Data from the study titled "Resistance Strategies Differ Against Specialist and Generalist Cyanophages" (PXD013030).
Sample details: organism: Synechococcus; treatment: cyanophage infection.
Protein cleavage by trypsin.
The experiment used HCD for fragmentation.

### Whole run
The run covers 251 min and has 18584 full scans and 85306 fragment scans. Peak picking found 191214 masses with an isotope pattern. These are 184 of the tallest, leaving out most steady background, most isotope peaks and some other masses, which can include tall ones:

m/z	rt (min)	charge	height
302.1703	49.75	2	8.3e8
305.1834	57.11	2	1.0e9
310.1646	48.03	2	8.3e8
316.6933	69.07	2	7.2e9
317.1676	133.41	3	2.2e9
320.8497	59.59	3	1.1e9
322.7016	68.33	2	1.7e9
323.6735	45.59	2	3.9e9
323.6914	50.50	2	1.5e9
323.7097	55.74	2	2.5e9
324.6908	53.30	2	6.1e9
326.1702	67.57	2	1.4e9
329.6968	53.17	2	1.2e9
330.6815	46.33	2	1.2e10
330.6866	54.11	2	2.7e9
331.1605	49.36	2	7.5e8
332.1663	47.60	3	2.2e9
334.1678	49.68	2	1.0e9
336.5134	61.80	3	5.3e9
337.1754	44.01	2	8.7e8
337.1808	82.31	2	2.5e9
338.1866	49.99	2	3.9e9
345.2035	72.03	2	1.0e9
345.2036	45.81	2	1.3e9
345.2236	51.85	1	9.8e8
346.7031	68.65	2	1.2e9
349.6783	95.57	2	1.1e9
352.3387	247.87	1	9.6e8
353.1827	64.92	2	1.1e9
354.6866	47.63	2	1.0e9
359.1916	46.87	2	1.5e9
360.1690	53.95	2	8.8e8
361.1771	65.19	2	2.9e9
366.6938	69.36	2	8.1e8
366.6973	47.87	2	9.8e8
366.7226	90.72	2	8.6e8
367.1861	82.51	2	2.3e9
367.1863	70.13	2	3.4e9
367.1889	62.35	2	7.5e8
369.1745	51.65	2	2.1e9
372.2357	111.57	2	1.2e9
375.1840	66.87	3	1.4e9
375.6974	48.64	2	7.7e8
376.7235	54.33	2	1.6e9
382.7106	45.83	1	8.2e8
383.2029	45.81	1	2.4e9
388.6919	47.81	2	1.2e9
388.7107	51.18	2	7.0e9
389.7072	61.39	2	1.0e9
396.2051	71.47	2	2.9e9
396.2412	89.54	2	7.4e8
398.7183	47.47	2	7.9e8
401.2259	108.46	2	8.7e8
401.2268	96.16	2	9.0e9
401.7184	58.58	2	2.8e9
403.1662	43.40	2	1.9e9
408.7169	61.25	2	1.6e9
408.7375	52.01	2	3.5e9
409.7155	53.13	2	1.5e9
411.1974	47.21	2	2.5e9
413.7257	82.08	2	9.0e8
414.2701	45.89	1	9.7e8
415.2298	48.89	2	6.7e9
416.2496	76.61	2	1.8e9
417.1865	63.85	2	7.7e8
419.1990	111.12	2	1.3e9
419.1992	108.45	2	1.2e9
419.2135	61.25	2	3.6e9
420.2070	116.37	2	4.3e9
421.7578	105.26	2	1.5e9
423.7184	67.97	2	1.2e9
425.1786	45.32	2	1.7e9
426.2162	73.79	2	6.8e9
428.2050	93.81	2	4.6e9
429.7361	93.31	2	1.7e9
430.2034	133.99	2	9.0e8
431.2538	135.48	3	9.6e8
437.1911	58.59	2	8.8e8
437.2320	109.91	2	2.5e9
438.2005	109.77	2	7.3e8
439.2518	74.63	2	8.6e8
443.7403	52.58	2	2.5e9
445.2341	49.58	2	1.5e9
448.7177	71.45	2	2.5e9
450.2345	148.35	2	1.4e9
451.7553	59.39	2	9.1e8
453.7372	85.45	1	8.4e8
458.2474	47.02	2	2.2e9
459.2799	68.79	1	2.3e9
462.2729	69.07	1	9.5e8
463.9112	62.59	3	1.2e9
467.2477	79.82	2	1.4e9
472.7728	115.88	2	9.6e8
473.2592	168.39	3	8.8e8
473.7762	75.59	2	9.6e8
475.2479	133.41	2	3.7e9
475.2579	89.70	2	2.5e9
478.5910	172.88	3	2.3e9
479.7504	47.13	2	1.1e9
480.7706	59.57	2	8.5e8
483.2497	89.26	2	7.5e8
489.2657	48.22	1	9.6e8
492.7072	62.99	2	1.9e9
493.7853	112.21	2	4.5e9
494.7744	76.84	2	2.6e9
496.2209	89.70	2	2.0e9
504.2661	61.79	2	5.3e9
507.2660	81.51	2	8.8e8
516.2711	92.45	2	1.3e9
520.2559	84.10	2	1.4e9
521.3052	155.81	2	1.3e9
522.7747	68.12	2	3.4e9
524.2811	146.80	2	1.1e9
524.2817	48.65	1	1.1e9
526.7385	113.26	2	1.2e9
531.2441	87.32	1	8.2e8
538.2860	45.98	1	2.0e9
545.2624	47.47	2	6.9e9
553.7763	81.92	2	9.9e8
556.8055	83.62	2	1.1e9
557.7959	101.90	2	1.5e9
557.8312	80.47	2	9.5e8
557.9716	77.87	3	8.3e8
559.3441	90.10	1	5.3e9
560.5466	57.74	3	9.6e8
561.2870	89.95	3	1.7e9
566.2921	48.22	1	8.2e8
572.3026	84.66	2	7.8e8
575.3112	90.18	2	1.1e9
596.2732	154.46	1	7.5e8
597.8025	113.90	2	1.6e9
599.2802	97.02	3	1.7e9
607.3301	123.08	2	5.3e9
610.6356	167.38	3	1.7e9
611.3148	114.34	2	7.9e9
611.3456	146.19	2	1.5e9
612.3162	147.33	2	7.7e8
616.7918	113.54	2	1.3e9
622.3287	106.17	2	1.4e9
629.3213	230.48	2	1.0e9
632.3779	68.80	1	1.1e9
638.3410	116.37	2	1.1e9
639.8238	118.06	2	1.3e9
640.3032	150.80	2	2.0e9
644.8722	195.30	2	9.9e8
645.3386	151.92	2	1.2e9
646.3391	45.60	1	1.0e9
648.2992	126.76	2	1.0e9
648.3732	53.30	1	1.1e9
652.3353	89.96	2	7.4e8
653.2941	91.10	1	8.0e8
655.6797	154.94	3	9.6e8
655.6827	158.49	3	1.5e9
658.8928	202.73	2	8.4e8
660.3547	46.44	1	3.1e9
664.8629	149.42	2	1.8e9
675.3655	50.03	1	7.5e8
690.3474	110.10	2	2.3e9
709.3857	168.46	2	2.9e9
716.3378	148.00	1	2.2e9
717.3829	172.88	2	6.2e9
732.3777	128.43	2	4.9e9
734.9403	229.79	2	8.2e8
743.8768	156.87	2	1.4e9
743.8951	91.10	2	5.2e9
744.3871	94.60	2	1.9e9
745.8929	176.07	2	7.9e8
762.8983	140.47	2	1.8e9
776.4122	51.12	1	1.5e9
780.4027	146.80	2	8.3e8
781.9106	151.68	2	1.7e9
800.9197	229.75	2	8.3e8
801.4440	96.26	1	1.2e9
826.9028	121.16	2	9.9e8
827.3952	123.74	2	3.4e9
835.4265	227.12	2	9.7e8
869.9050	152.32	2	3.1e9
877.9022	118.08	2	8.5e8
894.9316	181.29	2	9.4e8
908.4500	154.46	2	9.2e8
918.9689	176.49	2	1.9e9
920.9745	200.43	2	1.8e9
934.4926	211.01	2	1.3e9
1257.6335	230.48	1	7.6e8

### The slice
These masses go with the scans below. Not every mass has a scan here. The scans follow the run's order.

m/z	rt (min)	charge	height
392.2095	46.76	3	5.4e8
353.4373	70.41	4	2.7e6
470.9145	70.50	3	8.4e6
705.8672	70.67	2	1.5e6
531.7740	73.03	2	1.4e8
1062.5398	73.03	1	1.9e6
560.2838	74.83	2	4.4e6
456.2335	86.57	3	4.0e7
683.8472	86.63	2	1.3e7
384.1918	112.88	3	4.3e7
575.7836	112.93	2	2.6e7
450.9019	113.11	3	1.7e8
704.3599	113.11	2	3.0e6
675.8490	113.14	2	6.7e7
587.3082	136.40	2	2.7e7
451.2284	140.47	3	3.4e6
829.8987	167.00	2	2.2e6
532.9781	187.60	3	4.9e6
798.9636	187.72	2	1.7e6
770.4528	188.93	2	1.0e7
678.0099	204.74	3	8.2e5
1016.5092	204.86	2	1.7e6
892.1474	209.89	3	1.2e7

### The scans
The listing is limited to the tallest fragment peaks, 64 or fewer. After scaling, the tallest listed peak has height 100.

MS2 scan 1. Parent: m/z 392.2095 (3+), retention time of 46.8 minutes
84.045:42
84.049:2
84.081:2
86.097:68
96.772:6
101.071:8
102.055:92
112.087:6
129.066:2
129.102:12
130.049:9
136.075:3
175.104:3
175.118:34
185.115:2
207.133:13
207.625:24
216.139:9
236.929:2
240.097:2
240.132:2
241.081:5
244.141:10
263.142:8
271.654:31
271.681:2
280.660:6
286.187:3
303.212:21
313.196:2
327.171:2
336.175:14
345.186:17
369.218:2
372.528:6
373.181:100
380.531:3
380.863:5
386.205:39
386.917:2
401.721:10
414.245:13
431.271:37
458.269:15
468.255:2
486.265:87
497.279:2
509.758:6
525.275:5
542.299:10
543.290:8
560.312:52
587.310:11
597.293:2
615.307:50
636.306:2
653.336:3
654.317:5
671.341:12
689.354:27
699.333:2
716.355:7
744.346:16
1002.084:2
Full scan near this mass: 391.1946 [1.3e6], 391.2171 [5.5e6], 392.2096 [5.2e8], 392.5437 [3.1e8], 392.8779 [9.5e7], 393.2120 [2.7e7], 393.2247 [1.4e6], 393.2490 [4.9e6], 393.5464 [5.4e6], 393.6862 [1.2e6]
Fragment matches: [(175.118, "y1 +R"), (303.212, "y2 +K"), (431.271, "y3 +Q"), (216.139, "y3(2+)"), (560.312, "y4 +E"), (280.660, "y4(2+)"), (689.354, "y5 +E"), (401.721, "y6(2+) +L"), (509.758, "y8(2+) +SE"), (244.141, "b2 +RS"), (373.181, "b3 +E"), (486.265, "b4 +L"), (615.307, "b5 +E"), (744.346, "b6 +E"), (286.187, "y2-17"), (414.245, "y3-17"), (207.625, "y3-17(2+)"), (542.299, "y4-18"), (543.290, "y4-17"), (271.654, "y4-18(2+)"), (671.341, "y5-18"), (336.175, "y5-18(2+)"), (468.255, "b4-18"), (597.293, "b5-18"), (458.269, "a4"), (587.310, "a5"), (716.355, "a6"), (386.205, "precursor-18(3+)"), (84.045, "E-18 immonium"), (84.081, "K-17 immonium"), (86.097, "L/I immonium"), (101.071, "Q immonium"), (102.055, "E immonium"), (112.087, "R-17 immonium")]
Matches:
1. RSELEEQKR | confident

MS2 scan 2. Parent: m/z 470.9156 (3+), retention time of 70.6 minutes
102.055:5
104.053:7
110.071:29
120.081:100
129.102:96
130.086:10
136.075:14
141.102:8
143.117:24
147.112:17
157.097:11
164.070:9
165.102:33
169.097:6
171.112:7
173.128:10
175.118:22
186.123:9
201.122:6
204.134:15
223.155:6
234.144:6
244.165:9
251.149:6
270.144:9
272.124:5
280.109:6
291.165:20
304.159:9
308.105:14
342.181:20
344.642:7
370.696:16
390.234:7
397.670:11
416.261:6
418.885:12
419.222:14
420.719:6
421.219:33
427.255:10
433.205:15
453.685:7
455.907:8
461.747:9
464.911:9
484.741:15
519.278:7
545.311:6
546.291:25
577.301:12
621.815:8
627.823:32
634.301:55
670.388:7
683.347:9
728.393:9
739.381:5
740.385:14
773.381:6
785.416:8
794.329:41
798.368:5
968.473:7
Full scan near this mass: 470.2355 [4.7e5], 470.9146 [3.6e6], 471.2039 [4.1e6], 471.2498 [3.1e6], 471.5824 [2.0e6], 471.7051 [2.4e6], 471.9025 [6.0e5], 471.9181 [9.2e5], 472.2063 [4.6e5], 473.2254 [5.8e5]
Fragment matches: [(175.118, "y1 +R"), (304.159, "y2 +E"), (433.205, "y3 +E"), (546.291, "y4 +I"), (683.347, "y5 +H"), (342.181, "y5(2+)"), (798.368, "y6 +D"), (968.473, "y8 +AV"), (484.741, "y8(2+)"), (577.301, "y9(2+) +K[Carbamidomethyl]"), (627.823, "y10(2+) +T"), (418.885, "y10(3+)"), (157.097, "b2 +GV"), (728.393, "b7"), (129.102, "a2"), (464.911, "precursor-18(3+)"), (102.055, "E immonium"), (110.071, "H immonium"), (419.222, "y10(3+) 13C")]
Matches:
1. GVTK[Carbamidomethyl]AVDHIEER | probable

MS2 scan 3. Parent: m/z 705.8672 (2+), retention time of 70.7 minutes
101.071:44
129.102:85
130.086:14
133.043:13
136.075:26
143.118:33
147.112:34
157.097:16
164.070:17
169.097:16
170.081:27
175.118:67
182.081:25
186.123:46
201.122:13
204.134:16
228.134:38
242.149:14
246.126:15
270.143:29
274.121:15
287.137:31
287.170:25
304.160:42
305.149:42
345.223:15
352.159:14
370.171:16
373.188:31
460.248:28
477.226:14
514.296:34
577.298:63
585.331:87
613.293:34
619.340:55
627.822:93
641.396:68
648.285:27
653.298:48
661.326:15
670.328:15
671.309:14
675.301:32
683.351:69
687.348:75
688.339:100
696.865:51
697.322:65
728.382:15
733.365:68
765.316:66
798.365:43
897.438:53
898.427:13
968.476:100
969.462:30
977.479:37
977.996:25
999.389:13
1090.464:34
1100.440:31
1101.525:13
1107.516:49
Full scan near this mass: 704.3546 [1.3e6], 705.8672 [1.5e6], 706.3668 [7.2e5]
Fragment matches: no assignments
Matches: no confident match

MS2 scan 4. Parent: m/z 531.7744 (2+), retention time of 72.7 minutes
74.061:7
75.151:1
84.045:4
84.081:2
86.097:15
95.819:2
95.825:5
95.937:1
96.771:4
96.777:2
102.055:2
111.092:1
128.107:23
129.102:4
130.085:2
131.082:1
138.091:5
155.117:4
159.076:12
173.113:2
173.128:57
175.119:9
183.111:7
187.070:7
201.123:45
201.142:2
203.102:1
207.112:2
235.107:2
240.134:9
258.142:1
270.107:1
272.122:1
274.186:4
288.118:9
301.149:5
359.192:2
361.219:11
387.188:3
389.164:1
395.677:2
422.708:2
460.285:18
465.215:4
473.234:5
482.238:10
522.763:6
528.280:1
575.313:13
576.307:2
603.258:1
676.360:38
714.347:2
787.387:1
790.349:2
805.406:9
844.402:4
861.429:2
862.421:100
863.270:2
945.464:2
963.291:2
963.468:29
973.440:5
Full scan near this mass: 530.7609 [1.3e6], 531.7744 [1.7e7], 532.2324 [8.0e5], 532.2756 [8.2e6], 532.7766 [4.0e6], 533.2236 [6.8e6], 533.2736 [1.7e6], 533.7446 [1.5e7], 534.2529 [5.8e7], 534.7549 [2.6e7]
Fragment matches: [(175.119, "y1 +R"), (274.186, "y2 +V"), (361.219, "y3 +S"), (460.285, "y4 +V"), (575.313, "y5 +D"), (676.360, "y6 +T"), (805.406, "y7 +E"), (862.421, "y8 +G"), (963.468, "y9 +T"), (482.238, "y9(2+)"), (201.123, "b2 +VT"), (258.142, "b3 +G"), (387.188, "b4 +E"), (603.258, "b6 +TD"), (787.387, "y7-18"), (844.402, "y8-18"), (422.708, "y8-18(2+)"), (945.464, "y9-18"), (473.234, "y9-18(2+)"), (183.111, "b2-18"), (240.134, "b3-18"), (173.128, "a2"), (359.192, "a4"), (522.763, "precursor-18(2+)"), (131.082, "int(TG-28)"), (159.076, "int(TG)"), (187.070, "int(GE)"), (270.107, "int(TGE-18)"), (288.118, "int(TGE)"), (389.164, "int(TGET)"), (74.061, "T immonium"), (84.045, "E-18 immonium"), (102.055, "E immonium")]
Matches:
1. VTGETDVSVR | confident

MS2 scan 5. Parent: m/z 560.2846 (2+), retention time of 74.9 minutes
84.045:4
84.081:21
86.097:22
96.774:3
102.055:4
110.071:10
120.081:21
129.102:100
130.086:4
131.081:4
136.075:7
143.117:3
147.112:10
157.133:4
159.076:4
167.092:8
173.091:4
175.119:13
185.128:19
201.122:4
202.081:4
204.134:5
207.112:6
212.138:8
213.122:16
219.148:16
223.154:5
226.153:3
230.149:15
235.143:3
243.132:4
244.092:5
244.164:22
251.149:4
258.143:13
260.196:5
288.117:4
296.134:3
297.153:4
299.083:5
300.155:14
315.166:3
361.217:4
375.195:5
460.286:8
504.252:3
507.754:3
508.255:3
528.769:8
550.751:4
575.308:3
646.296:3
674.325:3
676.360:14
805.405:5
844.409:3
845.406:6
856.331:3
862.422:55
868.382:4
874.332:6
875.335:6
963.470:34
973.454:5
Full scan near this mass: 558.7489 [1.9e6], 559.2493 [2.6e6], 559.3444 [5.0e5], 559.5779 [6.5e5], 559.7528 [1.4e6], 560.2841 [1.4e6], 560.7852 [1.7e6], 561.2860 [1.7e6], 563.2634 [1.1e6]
Relative to scan 4, the neutral mass is about 57.02 Da heavier. Recurring here: scan 4's y1, y3, y4, y5, y6, y7, y8 and y9. Shifted by that mass: that scan's b2 to 258.143, b3 to 315.166.
Fragment matches: [(175.119, "y1 +R"), (361.217, "y3 +SV"), (460.286, "y4 +V"), (575.308, "y5 +D"), (676.360, "y6 +T"), (805.405, "y7 +E"), (862.422, "y8 +G"), (963.470, "y9 +T"), (258.143, "b2 +[Carbamidomethyl]-VT"), (315.166, "b3 +G"), (844.409, "y8-18"), (845.406, "y8-17"), (297.153, "b3-18"), (129.102, "a1"), (230.149, "a2"), (131.081, "int(TG-28)"), (159.076, "int(TG)"), (288.117, "int(TGE)"), (84.045, "E-18 immonium"), (102.055, "E immonium")]
Matches:
1. [Carbamidomethyl]-VTGETDVSVR | likely

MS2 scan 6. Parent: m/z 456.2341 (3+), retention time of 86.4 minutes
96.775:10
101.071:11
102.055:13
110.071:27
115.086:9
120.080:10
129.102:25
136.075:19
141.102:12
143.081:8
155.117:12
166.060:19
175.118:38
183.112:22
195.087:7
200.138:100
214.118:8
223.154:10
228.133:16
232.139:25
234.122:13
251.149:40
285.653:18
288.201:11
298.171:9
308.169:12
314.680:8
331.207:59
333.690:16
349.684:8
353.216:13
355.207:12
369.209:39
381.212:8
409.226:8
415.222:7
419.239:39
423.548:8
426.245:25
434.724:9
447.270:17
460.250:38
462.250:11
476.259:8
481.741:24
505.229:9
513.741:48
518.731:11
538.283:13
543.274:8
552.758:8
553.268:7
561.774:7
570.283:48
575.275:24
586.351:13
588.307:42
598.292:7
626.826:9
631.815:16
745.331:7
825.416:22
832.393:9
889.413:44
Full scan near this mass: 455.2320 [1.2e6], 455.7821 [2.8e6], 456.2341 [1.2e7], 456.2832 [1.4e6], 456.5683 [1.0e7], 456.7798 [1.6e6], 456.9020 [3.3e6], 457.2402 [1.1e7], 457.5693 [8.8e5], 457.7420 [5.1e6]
Fragment matches: [(175.118, "y1 +R"), (232.139, "y2 +G"), (331.207, "y3 +V"), (460.250, "y4 +E"), (588.307, "y5 +Q"), (832.393, "y7 +PM[Oxidation]"), (889.413, "y8 +G"), (513.741, "y9(2+) +H"), (570.283, "y10(2+) +L"), (626.826, "y11(2+) +L"), (228.133, "b2 +NL"), (285.653, "y5-18(2+)"), (825.416, "y8-64"), (481.741, "y9-64(2+)"), (505.229, "y9-17(2+)"), (538.283, "y10-64(2+)"), (561.774, "y10-17(2+)"), (200.138, "a2"), (195.087, "int(HG)"), (223.154, "int(LH-28)"), (251.149, "int(LH)"), (308.169, "int(LHG)"), (101.071, "Q immonium"), (102.055, "E immonium"), (110.071, "H immonium")]
Matches:
1. NLLHGPM[Oxidation]QEVGR | confident

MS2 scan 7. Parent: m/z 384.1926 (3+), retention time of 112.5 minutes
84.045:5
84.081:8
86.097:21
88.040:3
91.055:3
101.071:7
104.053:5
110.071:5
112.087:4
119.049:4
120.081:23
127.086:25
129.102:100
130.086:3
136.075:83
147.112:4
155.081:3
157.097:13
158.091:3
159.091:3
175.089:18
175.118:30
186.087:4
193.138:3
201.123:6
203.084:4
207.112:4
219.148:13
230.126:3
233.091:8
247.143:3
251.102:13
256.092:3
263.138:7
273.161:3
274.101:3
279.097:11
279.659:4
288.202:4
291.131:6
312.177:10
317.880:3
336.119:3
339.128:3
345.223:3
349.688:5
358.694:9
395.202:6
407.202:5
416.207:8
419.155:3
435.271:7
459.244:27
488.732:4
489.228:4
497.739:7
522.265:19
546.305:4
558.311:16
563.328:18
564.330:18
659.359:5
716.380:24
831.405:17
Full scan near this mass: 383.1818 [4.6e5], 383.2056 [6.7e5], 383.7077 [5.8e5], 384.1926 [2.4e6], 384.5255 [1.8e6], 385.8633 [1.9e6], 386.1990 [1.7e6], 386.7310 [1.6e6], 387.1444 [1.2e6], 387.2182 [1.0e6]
Fragment matches: [(175.118, "y1 +R"), (312.177, "y2 +H"), (459.244, "y3 +F"), (230.126, "y3(2+)"), (558.311, "y4 +V"), (279.659, "y4(2+)"), (659.359, "y5 +T"), (716.380, "y6 +G"), (358.694, "y6(2+)"), (831.405, "y7 +D"), (416.207, "y7(2+)"), (497.739, "y8(2+) +Y"), (157.097, "b2 +GV"), (488.732, "b9(2+)"), (158.091, "y1-17"), (349.688, "y6-18(2+)"), (407.202, "y7-18(2+)"), (489.228, "y8-17(2+)"), (129.102, "a2"), (201.123, "int(TV)"), (219.148, "int(VF-28)"), (247.143, "int(VF)"), (251.102, "int(YD-28)"), (256.092, "int(DGT-18)"), (263.138, "int(VY)"), (274.101, "int(DGT)"), (279.097, "int(YD)"), (336.119, "int(YDG)"), (88.040, "D immonium"), (110.071, "H immonium"), (112.087, "R-17 immonium"), (120.081, "F immonium"), (136.075, "Y immonium")]
Matches:
1. GVYDGTVFHR | confident

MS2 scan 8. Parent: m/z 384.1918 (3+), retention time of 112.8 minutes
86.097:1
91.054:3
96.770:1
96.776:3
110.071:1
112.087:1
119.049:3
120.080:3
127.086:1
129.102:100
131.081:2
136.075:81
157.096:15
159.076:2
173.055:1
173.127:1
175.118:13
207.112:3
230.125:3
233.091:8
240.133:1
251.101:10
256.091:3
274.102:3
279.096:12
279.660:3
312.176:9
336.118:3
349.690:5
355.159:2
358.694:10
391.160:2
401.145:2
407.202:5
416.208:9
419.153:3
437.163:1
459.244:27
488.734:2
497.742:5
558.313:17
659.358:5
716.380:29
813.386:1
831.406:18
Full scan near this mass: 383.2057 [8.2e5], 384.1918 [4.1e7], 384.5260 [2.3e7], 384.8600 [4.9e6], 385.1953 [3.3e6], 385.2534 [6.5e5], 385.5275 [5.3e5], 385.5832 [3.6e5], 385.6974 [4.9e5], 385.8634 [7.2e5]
Same precursor as scan 7 and at about the same time. Shared peaks include scan 7's y4, y4(2+), y5, y6, y6(2+), y7, y7(2+) and y8(2+).
Fragment matches: [(175.118, "y1 +R"), (312.176, "y2 +H"), (459.244, "y3 +F"), (230.125, "y3(2+)"), (558.313, "y4 +V"), (279.660, "y4(2+)"), (659.358, "y5 +T"), (716.380, "y6 +G"), (358.694, "y6(2+)"), (831.406, "y7 +D"), (416.208, "y7(2+)"), (497.742, "y8(2+) +Y"), (157.096, "b2 +GV"), (349.690, "y6-18(2+)"), (407.202, "y7-18(2+)"), (129.102, "a2"), (131.081, "int(GT-28)"), (159.076, "int(GT)"), (173.055, "int(DG)"), (251.101, "int(YD-28)"), (256.091, "int(DGT-18)"), (274.102, "int(DGT)"), (279.096, "int(YD)"), (336.118, "int(YDG)"), (437.163, "int(YDGT)"), (110.071, "H immonium"), (112.087, "R-17 immonium"), (120.080, "F immonium"), (136.075, "Y immonium")]
Matches:
1. GVYDGTVFHR | confident

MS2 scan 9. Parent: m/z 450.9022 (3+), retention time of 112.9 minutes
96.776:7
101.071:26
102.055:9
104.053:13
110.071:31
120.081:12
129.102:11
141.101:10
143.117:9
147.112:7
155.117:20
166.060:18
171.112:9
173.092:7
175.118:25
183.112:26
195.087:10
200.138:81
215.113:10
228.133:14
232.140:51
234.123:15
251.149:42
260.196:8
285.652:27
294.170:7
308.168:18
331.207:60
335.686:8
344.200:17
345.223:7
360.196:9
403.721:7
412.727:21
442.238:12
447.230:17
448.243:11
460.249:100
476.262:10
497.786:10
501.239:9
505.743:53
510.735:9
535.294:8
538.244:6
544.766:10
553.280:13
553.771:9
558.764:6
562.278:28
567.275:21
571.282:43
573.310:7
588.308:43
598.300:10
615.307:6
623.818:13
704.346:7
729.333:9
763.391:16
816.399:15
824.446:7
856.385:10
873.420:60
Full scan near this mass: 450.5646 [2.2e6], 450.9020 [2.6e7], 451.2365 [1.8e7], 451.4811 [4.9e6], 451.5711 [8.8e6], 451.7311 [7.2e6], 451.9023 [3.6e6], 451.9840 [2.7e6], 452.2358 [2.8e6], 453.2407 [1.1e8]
Relative to scan 6, this peptide measures about 16.00 Da lighter. Shared peaks include scan 6's b2, y1, y2, y3, y4 and y5. Moved by the same mass, divided by the ion's charge: scan 6's y7 to 816.399, y8 to 873.420, y9(2+) to 505.743.
Fragment matches: [(175.118, "y1 +R"), (232.140, "y2 +G"), (331.207, "y3 +V"), (460.249, "y4 +E"), (588.308, "y5 +Q"), (816.399, "y7 +PM"), (873.420, "y8 +G"), (505.743, "y9(2+) +H"), (228.133, "b2 +NL"), (535.294, "b5 +LHG"), (763.391, "b7 +PM"), (215.113, "y2-17"), (442.238, "y4-18"), (571.282, "y5-17"), (285.652, "y5-18(2+)"), (553.280, "y10-18(2+)"), (553.771, "y10-17(2+)"), (308.168, "b6-17(2+)"), (200.138, "a2"), (195.087, "int(HG)"), (251.149, "int(LH)"), (101.071, "Q immonium"), (102.055, "E immonium"), (104.053, "M immonium"), (110.071, "H immonium")]
Matches:
1. NLLHGPMQEVGR | confident

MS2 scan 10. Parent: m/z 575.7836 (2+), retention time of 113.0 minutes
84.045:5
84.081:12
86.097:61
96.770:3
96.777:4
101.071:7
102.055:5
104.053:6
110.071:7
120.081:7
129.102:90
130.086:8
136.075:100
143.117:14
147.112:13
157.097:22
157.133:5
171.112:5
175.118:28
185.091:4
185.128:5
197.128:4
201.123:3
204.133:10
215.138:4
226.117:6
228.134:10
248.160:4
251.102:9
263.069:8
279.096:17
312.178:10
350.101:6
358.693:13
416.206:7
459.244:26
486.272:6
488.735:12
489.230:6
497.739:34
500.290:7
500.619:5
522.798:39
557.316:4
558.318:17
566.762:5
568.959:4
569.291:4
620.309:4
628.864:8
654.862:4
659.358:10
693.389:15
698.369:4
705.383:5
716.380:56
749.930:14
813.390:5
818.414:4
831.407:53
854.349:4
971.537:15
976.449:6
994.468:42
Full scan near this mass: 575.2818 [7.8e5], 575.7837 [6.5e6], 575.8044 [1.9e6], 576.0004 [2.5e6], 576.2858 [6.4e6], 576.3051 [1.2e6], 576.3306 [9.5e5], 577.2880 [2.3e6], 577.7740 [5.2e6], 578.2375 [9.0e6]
Same neutral mass as scan 8, at another charge and at about the same time. Shared peaks include that scan's y3, y4, y5, y6, y6(2+), y7, y7(2+) and y8(2+).
Fragment matches: [(175.118, "y1 +R"), (312.178, "y2 +H"), (459.244, "y3 +F"), (558.318, "y4 +V"), (659.358, "y5 +T"), (716.380, "y6 +G"), (358.693, "y6(2+)"), (831.407, "y7 +D"), (416.206, "y7(2+)"), (994.468, "y8 +Y"), (497.739, "y8(2+)"), (157.097, "b2 +GV"), (976.449, "b9"), (698.369, "y6-18"), (813.390, "y7-18"), (489.230, "y8-17(2+)"), (129.102, "a2"), (201.123, "int(TV)"), (251.102, "int(YD-28)"), (279.096, "int(YD)"), (110.071, "H immonium"), (120.081, "F immonium"), (136.075, "Y immonium")]
Matches:
1. GVYDGTVFHR | confident

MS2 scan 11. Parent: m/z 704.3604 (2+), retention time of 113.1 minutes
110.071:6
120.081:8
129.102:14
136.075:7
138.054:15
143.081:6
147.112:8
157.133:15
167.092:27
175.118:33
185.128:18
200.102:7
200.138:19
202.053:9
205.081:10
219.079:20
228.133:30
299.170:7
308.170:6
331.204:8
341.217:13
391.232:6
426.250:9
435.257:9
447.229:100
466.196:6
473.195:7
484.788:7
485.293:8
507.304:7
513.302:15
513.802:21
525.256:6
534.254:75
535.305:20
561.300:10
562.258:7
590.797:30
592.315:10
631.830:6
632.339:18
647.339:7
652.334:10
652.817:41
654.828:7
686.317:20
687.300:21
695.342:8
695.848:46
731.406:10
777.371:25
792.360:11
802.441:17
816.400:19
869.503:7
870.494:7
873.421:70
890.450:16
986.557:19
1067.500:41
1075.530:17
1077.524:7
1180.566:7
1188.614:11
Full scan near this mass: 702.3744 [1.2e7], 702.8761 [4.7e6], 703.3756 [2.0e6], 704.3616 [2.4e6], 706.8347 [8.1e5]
Compared with scan 9, this peptide measures about 57.02 Da heavier. Recurring here: that scan's b2, y1, y3, y7 and y8. Shifted by that mass, divided by the ion's charge: that scan's b5 to 592.315, y9(2+) to 534.254.
Fragment matches: [(175.118, "y1 +R"), (331.204, "y3 +VG"), (816.400, "y7"), (873.421, "y8 +G"), (1067.500, "y9 +H[Carbamidomethyl]"), (534.254, "y9(2+)"), (590.797, "y10(2+) +L"), (647.339, "y11(2+) +L"), (228.133, "b2 +NL"), (341.217, "b3 +L"), (592.315, "b5 +H[Carbamidomethyl]G"), (200.138, "a2"), (695.848, "precursor-17(2+)"), (308.170, "int(LH[Carbamidomethyl])"), (110.071, "H immonium")]
Matches:
1. NLLH[Carbamidomethyl]GPMQEVGR | likely

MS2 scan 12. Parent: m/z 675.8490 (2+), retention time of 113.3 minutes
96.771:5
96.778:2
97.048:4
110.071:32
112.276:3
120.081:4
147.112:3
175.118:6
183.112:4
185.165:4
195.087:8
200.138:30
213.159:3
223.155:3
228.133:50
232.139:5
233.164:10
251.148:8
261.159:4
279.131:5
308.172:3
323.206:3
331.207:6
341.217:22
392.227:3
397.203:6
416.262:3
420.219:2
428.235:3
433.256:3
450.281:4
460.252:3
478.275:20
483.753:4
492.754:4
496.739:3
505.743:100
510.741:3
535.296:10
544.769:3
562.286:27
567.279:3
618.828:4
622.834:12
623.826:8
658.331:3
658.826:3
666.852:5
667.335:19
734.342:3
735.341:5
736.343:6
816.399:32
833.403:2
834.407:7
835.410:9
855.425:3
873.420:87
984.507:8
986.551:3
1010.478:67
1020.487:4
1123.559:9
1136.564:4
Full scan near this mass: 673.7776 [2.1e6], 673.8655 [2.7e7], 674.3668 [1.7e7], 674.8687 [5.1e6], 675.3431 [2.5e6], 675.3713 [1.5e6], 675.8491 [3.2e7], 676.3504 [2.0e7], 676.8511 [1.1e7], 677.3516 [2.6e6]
The same neutral mass as scan 9, at another charge and at about the same time. Recurring here: that scan's b5, y1, y2, y3, y4, y7, y8 and y9(2+).
Fragment matches: [(175.118, "y1 +R"), (232.139, "y2 +G"), (331.207, "y3 +V"), (460.252, "y4 +E"), (816.399, "y7 +PMQ"), (873.420, "y8 +G"), (1010.478, "y9 +H"), (505.743, "y9(2+)"), (1123.559, "y10 +L"), (562.286, "y10(2+)"), (618.828, "y11(2+) +L"), (228.133, "b2 +NL"), (341.217, "b3 +L"), (478.275, "b4 +H"), (535.296, "b5 +G"), (1020.487, "b9"), (496.739, "y9-18(2+)"), (323.206, "b3-18"), (200.138, "a2"), (450.281, "a4"), (667.335, "precursor-17(2+)"), (195.087, "int(HG)"), (223.155, "int(LH-28)"), (251.148, "int(LH)"), (308.172, "int(LHG)"), (110.071, "H immonium")]
Matches:
1. NLLHGPMQEVGR | confident

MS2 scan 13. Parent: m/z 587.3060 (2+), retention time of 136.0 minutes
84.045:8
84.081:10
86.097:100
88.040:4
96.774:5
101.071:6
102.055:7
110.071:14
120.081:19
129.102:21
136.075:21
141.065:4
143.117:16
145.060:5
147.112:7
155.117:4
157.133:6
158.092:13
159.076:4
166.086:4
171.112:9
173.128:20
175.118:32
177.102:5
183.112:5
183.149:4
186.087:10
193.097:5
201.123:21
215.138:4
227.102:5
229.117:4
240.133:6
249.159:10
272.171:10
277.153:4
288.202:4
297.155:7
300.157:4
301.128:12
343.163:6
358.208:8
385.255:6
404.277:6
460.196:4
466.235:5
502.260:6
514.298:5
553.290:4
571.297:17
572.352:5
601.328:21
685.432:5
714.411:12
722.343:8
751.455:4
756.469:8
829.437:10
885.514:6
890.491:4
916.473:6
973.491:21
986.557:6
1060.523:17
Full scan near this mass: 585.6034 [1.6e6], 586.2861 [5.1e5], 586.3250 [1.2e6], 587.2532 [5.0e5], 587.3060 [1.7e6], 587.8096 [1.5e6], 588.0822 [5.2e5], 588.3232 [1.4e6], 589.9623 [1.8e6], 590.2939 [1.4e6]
Fragment matches: [(175.118, "y1 +R"), (272.171, "y2 +P"), (385.255, "y3 +L"), (514.298, "y4 +E"), (601.328, "y5 +S"), (714.411, "y6 +L"), (829.437, "y7 +D"), (916.473, "y8 +S"), (973.491, "y9 +G"), (1060.523, "y10 +S"), (201.123, "b2 +LS"), (158.092, "y1-17"), (183.112, "b2-18"), (240.133, "b3-18"), (173.128, "a2"), (145.060, "int(SG)"), (229.117, "int(DL)"), (84.045, "E-18 immonium"), (86.097, "L/I immonium"), (88.040, "D immonium"), (102.055, "E immonium")]
Matches:
1. LSGSDLSELPR | confident

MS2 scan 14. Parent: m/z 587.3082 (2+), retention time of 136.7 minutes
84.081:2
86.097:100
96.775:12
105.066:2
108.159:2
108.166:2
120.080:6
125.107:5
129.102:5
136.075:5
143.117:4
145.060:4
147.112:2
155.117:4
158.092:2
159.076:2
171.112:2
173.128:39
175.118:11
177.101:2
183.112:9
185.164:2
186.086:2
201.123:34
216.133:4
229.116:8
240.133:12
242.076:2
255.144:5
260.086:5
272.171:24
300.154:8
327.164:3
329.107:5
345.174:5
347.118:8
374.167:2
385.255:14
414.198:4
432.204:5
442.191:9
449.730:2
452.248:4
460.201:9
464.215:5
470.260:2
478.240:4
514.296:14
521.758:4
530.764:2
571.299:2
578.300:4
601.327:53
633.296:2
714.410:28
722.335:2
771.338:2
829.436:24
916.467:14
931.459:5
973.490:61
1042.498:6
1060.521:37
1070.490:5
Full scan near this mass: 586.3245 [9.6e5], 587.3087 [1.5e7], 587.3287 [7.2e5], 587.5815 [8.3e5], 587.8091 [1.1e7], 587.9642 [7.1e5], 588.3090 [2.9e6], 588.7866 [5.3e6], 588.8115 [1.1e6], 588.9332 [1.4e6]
The same precursor as scan 13. Shared peaks include that scan's y3, y4, y5, y6, y7, y8, y9 and y10.
Fragment matches: [(175.118, "y1 +R"), (272.171, "y2 +P"), (385.255, "y3 +L"), (514.296, "y4 +E"), (601.327, "y5 +S"), (714.410, "y6 +L"), (829.436, "y7 +D"), (916.467, "y8 +S"), (973.490, "y9 +G"), (1060.521, "y10 +S"), (530.764, "y10(2+)"), (201.123, "b2 +LS"), (345.174, "b4 +GS"), (460.201, "b5 +D"), (158.092, "y1-17"), (255.144, "y2-17"), (449.730, "y8-18(2+)"), (478.240, "y9-18(2+)"), (521.758, "y10-18(2+)"), (183.112, "b2-18"), (240.133, "b3-18"), (327.164, "b4-18"), (442.191, "b5-18"), (173.128, "a2"), (432.204, "a5"), (578.300, "precursor-18(2+)"), (145.060, "int(SG)"), (229.116, "int(DL)"), (242.076, "int(GSD-18)"), (260.086, "int(GSD)"), (347.118, "int(SGSD)"), (86.097, "L/I immonium")]
Matches:
1. LSGSDLSELPR | confident

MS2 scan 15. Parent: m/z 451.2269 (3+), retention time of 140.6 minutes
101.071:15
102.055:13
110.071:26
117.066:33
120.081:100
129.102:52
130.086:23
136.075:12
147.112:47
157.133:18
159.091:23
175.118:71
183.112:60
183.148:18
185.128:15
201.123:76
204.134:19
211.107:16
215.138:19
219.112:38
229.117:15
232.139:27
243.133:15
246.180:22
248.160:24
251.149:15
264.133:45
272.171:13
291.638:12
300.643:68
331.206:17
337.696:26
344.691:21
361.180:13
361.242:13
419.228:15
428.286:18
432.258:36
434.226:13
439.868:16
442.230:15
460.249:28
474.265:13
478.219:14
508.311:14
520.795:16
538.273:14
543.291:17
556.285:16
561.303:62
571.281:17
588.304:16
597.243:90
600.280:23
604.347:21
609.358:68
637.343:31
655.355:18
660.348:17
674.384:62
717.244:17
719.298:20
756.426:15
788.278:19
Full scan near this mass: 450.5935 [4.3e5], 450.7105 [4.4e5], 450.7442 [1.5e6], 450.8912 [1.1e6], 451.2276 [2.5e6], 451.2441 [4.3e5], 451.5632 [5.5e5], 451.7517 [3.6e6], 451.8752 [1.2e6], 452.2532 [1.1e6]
Against scan 9, this peptide measures about 0.97 Da heavier. Recurring here: that scan's y1, y2, y3, y4 and y5.
Fragment matches: [(175.118, "y1 +R"), (232.139, "y2 +G"), (331.206, "y3 +V"), (460.249, "y4 +E"), (588.304, "y5 +Q"), (229.117, "b2 +N[Deamidated]L"), (571.281, "y5-17"), (211.107, "b2-18"), (201.123, "a2"), (101.071, "Q immonium"), (102.055, "E immonium"), (110.071, "H immonium")]
Matches:
1. N[Deamidated]LLHGPMQEVGR | likely

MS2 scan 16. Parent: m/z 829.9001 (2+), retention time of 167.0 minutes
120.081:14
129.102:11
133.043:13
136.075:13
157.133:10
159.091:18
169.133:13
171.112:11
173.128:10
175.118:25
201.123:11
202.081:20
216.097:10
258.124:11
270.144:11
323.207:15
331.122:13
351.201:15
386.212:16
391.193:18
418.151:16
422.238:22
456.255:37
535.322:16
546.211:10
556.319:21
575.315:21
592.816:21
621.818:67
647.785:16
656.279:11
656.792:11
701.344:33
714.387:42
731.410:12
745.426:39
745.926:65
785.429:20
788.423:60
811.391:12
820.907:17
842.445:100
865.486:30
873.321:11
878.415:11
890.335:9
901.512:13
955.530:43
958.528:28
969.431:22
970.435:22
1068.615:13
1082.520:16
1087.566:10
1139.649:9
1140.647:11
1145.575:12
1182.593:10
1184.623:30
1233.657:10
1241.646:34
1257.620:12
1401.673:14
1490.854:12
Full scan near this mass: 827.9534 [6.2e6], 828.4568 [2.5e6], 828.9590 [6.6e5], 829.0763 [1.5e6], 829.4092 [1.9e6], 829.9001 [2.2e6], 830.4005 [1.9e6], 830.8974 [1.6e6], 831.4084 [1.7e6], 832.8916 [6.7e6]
Fragment matches: [(175.118, "y1 +R"), (391.193, "y3 +SE"), (575.315, "y5 +AL"), (731.410, "y7 +GV"), (788.423, "y8 +G"), (901.512, "y9 +L"), (958.528, "y10 +G"), (1087.566, "y11 +E"), (1184.623, "y12 +P"), (592.816, "y12(2+)"), (1241.646, "y13 +G"), (1401.673, "y14 +C[Carbamidomethyl]"), (701.344, "y14(2+)"), (258.124, "b2 +WA"), (418.151, "b3 +C[Carbamidomethyl]"), (133.043, "C(cam) immonium"), (159.091, "W immonium")]
Matches:
1. WAC[Carbamidomethyl]GPEGLGGVALSER | confident

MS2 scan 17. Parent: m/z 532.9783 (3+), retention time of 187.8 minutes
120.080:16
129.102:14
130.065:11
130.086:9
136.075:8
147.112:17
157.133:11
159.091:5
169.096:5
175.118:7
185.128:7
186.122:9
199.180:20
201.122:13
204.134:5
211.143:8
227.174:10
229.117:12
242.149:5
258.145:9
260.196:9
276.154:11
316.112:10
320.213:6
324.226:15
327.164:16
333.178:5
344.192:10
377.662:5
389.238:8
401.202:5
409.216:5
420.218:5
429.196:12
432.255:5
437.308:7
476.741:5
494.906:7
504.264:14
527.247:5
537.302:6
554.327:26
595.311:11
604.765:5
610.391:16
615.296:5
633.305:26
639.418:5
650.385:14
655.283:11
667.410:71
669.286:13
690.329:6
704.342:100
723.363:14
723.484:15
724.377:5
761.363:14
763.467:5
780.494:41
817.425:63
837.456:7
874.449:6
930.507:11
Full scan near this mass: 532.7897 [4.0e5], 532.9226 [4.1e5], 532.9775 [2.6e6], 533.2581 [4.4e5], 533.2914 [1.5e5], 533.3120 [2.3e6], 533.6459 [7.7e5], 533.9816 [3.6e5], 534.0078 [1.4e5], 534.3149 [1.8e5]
Fragment matches: [(147.112, "y1 +K"), (276.154, "y2 +E"), (389.238, "y3 +I"), (504.264, "y4 +D"), (633.305, "y5 +E"), (704.342, "y6 +A"), (817.425, "y7 +I"), (409.216, "y7(2+)"), (930.507, "y8 +I"), (344.192, "b3 +[Carbamidomethyl]-TGK"), (554.327, "b5 +PL"), (667.410, "b6 +L"), (780.494, "b7 +I"), (129.102, "y1-18"), (130.086, "y1-17"), (258.145, "y2-18"), (615.296, "y5-18"), (327.164, "b3-17"), (537.302, "b5-17"), (650.385, "b6-17"), (763.467, "b7-17"), (639.418, "a6"), (157.133, "int(IA-28)"), (185.128, "int(IA)"), (186.122, "int(GK)"), (199.180, "int(LL-28)"), (201.122, "int(DI-28)"), (211.143, "int(PL)"), (227.174, "int(LL)"), (229.117, "int(DI)"), (316.112, "int(AED)"), (324.226, "int(PLL)"), (429.196, "int(IAED)"), (437.308, "int(PLLI)")]
Matches:
1. [Carbamidomethyl]-TGKPLLIIAEDIEK | unlikely
2. TGK[Carbamidomethyl]PLLIIAEDIEK | unlikely

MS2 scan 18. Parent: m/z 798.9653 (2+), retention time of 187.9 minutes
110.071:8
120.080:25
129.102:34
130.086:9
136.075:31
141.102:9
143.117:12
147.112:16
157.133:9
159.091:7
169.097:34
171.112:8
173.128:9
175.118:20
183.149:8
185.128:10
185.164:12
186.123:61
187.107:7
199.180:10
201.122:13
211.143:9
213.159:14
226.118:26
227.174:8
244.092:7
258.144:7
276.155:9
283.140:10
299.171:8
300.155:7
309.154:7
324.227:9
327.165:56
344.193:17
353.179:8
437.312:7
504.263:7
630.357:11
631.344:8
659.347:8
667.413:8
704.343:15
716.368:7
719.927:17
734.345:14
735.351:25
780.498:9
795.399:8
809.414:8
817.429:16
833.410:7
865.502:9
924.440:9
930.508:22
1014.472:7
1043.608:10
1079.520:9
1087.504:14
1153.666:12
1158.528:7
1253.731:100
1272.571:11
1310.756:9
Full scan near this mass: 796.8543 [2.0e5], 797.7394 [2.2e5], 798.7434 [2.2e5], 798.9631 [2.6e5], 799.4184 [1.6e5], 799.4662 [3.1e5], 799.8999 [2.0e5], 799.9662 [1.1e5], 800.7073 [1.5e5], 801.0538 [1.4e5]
Fragment matches: [(147.112, "y1 +K"), (276.155, "y2 +E"), (504.263, "y4 +DI"), (704.343, "y6 +AE"), (817.429, "y7 +I"), (930.508, "y8 +I"), (1043.608, "y9 +L"), (1253.731, "y11 +PL"), (719.927, "y12(2+) +K[Carbamidomethyl]"), (344.193, "b3 +TGK[Carbamidomethyl]"), (667.413, "b6 +PLL"), (780.498, "b7 +I"), (129.102, "y1-18"), (130.086, "y1-17"), (258.144, "y2-18"), (327.165, "b3-17"), (324.227, "int(PLL)"), (437.312, "int(PLLI)")]
Matches:
1. TGK[Carbamidomethyl]PLLIIAEDIEK | possible
2. [Carbamidomethyl]-TGKPLLIIAEDIEK | unlikely

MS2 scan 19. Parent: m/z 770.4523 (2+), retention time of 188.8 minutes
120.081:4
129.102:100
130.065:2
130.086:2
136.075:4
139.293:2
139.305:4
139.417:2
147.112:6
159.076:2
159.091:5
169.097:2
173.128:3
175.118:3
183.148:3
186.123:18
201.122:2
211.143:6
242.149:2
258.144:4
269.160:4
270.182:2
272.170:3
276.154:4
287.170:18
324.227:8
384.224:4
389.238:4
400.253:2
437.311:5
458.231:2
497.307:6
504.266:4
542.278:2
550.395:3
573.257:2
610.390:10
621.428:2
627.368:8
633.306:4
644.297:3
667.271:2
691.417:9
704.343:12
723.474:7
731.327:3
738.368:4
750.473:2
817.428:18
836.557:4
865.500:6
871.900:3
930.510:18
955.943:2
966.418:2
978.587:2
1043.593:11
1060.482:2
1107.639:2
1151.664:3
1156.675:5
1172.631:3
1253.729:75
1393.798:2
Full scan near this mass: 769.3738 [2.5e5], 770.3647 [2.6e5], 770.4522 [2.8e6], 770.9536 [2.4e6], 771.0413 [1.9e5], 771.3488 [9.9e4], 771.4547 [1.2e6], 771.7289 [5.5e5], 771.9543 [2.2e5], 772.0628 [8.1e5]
Fragment matches: [(147.112, "y1 +K"), (276.154, "y2 +E"), (389.238, "y3 +I"), (504.266, "y4 +D"), (633.306, "y5 +E"), (704.343, "y6 +A"), (817.428, "y7 +I"), (930.510, "y8 +I"), (1043.593, "y9 +L"), (1156.675, "y10 +L"), (1253.729, "y11 +P"), (627.368, "y11(2+)"), (691.417, "y12(2+) +K"), (159.076, "b2 +TG"), (287.170, "b3 +K"), (384.224, "b4 +P"), (497.307, "b5 +L"), (610.390, "b6 +L"), (723.474, "b7 +I"), (836.557, "b8 +I"), (1151.664, "b11 +AED"), (1393.798, "b13 +IE"), (129.102, "y1-18"), (130.086, "y1-17"), (258.144, "y2-18"), (269.160, "b3-18"), (183.148, "int(PL-28)"), (186.123, "int(GK)"), (211.143, "int(PL)"), (324.227, "int(PLL)"), (437.311, "int(PLLI)"), (550.395, "int(PLLII)"), (621.428, "int(PLLIIA)")]
Matches:
1. TGKPLLIIAEDIEK | confident

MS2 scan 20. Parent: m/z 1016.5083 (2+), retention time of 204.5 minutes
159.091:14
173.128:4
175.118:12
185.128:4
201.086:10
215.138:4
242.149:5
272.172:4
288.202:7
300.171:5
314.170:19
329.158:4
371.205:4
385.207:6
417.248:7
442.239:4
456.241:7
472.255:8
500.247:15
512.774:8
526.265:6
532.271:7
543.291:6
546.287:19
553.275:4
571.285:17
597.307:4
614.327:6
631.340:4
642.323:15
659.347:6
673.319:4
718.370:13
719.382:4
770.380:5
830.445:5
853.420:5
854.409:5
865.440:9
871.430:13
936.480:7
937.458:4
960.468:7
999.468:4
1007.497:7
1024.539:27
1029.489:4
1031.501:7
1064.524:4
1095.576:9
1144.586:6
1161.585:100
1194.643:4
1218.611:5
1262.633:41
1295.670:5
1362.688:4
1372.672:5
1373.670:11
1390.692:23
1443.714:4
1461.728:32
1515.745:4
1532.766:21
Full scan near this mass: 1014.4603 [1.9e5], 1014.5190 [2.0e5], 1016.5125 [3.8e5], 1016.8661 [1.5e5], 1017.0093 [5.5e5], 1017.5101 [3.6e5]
Fragment matches: [(175.118, "y1 +R"), (288.202, "y2 +L"), (417.248, "y3 +E"), (532.271, "y4 +D"), (631.340, "y5 +V"), (718.370, "y6 +S"), (865.440, "y7 +F"), (936.480, "y8 +A"), (1064.524, "y9 +Q"), (1161.585, "y10 +P"), (1262.633, "y11 +T"), (1390.692, "y12 +Q"), (1461.728, "y13 +A"), (1532.766, "y14 +A"), (201.086, "b2 +AE"), (314.170, "b3 +L"), (500.247, "b4 +W"), (571.285, "b5 +A"), (642.323, "b6 +A"), (770.380, "b7 +Q"), (871.430, "b8 +T"), (1372.672, "y12-18"), (1373.670, "y12-17"), (1443.714, "y13-18"), (1515.745, "y14-17"), (553.275, "b5-18"), (853.420, "b8-18"), (854.409, "b8-17"), (472.255, "a4"), (543.291, "a5"), (614.327, "a6"), (1007.497, "precursor-18(2+)"), (272.172, "int(LW-28)"), (300.171, "int(LW)"), (329.158, "int(WAA)"), (371.205, "int(LWA)"), (159.091, "W immonium")]
Matches:
1. AELWAAQTPQAFSVDELR | confident

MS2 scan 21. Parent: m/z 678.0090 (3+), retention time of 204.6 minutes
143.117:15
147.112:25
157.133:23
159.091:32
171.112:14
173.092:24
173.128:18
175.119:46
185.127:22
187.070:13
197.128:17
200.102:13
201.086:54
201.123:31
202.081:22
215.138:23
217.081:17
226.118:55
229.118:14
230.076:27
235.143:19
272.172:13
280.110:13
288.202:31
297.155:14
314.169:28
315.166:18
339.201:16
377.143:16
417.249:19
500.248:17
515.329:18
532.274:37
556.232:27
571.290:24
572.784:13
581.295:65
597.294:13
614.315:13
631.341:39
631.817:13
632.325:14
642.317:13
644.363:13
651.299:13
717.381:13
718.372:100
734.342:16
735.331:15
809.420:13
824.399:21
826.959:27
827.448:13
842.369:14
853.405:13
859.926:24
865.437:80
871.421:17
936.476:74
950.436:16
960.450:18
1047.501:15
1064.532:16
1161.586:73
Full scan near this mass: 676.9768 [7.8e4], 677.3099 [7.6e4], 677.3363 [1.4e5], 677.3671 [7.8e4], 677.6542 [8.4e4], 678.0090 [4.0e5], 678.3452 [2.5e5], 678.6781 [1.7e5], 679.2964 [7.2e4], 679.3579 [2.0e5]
Same neutral mass as scan 20, in a different charge state and at about the same time. Shared peaks include scan 20's y3, y4, y5, y6, y7, y8, y9 and y10.
Fragment matches: [(175.119, "y1 +R"), (288.202, "y2 +L"), (417.249, "y3 +E"), (532.274, "y4 +D"), (631.341, "y5 +V"), (718.372, "y6 +S"), (865.437, "y7 +F"), (936.476, "y8 +A"), (1064.532, "y9 +Q"), (1161.586, "y10 +P"), (581.295, "y10(2+)"), (631.817, "y11(2+) +T"), (859.926, "y15(2+)"), (201.086, "b2 +AE"), (314.169, "b3 +L"), (500.248, "b4 +W"), (571.290, "b5 +A"), (642.317, "b6 +A"), (871.421, "b8 +QT"), (614.315, "y5-17"), (1047.501, "y9-17"), (572.784, "y10-17(2+)"), (173.092, "a2"), (200.102, "int(AQ)"), (226.118, "int(PQ)"), (297.155, "int(PQA)"), (159.091, "W immonium")]
Matches:
1. AELWAAQTPQAFSVDELR | confident

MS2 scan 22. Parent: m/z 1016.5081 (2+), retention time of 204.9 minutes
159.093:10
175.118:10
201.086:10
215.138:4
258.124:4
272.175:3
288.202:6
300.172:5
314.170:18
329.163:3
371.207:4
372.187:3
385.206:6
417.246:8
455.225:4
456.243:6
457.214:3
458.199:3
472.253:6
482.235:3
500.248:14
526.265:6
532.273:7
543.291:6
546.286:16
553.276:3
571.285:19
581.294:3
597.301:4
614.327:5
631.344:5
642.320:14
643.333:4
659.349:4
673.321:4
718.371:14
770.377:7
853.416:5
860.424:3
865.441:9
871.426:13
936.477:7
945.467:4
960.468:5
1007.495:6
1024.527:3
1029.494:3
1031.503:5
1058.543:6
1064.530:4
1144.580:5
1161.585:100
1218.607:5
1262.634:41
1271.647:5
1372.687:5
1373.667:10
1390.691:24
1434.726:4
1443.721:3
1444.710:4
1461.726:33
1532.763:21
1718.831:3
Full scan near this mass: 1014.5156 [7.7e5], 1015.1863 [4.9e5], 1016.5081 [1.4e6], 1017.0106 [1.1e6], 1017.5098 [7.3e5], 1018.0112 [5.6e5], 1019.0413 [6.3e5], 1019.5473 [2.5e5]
The same precursor as scan 20 and at about the same time. The peaks in common include scan 20's y7, y8, y9, y10, y11, y12, y13 and y14.
Fragment matches: [(175.118, "y1 +R"), (288.202, "y2 +L"), (417.246, "y3 +E"), (532.273, "y4 +D"), (631.344, "y5 +V"), (718.371, "y6 +S"), (865.441, "y7 +F"), (936.477, "y8 +A"), (1064.530, "y9 +Q"), (1161.585, "y10 +P"), (581.294, "y10(2+)"), (1262.634, "y11 +T"), (1390.691, "y12 +Q"), (1461.726, "y13 +A"), (1532.763, "y14 +A"), (1718.831, "y15 +W"), (201.086, "b2 +AE"), (314.170, "b3 +L"), (500.248, "b4 +W"), (571.285, "b5 +A"), (642.320, "b6 +A"), (770.377, "b7 +Q"), (871.426, "b8 +T"), (1372.687, "y12-18"), (1373.667, "y12-17"), (1443.721, "y13-18"), (1444.710, "y13-17"), (482.235, "b4-18"), (553.276, "b5-18"), (853.416, "b8-18"), (472.253, "a4"), (543.291, "a5"), (614.327, "a6"), (1007.495, "precursor-18(2+)"), (258.124, "int(WA)"), (272.175, "int(LW-28)"), (300.172, "int(LW)"), (371.207, "int(LWA)"), (372.187, "int(AAQT)"), (455.225, "int(QTPQ)"), (159.093, "W immonium")]
Matches:
1. AELWAAQTPQAFSVDELR | confident

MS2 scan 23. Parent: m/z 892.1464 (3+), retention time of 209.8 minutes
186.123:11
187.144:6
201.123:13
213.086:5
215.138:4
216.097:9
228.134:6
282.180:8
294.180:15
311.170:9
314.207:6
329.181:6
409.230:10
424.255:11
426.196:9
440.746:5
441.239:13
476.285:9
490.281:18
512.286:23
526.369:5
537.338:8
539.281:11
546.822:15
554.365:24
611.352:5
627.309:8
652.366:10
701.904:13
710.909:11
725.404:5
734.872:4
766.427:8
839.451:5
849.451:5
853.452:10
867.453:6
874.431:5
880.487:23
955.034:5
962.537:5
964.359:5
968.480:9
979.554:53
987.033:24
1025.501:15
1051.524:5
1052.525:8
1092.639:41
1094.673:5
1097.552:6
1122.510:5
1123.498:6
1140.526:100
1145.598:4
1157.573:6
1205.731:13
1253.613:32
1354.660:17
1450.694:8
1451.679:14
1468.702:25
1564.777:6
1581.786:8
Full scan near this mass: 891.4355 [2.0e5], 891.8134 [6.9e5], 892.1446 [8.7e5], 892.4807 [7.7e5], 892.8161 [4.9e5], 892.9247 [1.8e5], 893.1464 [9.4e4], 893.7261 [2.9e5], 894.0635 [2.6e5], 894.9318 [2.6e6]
Fragment matches: [(409.230, "y3 +PHR"), (839.451, "y7"), (987.033, "y18(2+)"), (201.123, "b2 +TV"), (314.207, "b3 +L"), (955.034, "y18-64(2+)")]
Matches:
1. TVLASNDPPTAVLNAEQIM[Oxidation]GLLPHR via the M+1 peak | possible

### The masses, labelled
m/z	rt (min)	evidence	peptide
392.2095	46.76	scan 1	RSELEEQKR
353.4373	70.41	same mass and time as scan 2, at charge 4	GVTK[Carbamidomethyl]AVDHIEER
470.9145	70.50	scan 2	GVTK[Carbamidomethyl]AVDHIEER
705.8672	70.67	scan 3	unknown
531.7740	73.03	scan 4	VTGETDVSVR
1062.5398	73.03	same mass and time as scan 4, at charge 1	VTGETDVSVR
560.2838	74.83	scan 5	[Carbamidomethyl]-VTGETDVSVR (uncertain)
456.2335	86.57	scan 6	NLLHGPM[Oxidation]QEVGR
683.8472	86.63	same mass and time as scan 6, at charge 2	NLLHGPM[Oxidation]QEVGR
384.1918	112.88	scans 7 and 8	GVYDGTVFHR
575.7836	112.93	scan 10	GVYDGTVFHR
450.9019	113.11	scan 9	NLLHGPMQEVGR
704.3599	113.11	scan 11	NLLH[Carbamidomethyl]GPMQEVGR (uncertain)
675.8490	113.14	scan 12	NLLHGPMQEVGR
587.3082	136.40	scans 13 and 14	LSGSDLSELPR
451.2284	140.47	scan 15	N[Deamidated]LLHGPMQEVGR (uncertain)
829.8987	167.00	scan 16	WAC[Carbamidomethyl]GPEGLGGVALSER
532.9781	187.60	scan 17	[Carbamidomethyl]-TGKPLLIIAEDIEK (only a guess)
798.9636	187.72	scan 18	TGK[Carbamidomethyl]PLLIIAEDIEK (only a guess)
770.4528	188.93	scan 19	TGKPLLIIAEDIEK
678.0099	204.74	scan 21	AELWAAQTPQAFSVDELR
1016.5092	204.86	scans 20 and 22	AELWAAQTPQAFSVDELR
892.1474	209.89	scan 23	TVLASNDPPTAVLNAEQIM[Oxidation]GLLPHR via the M+1 peak (uncertain)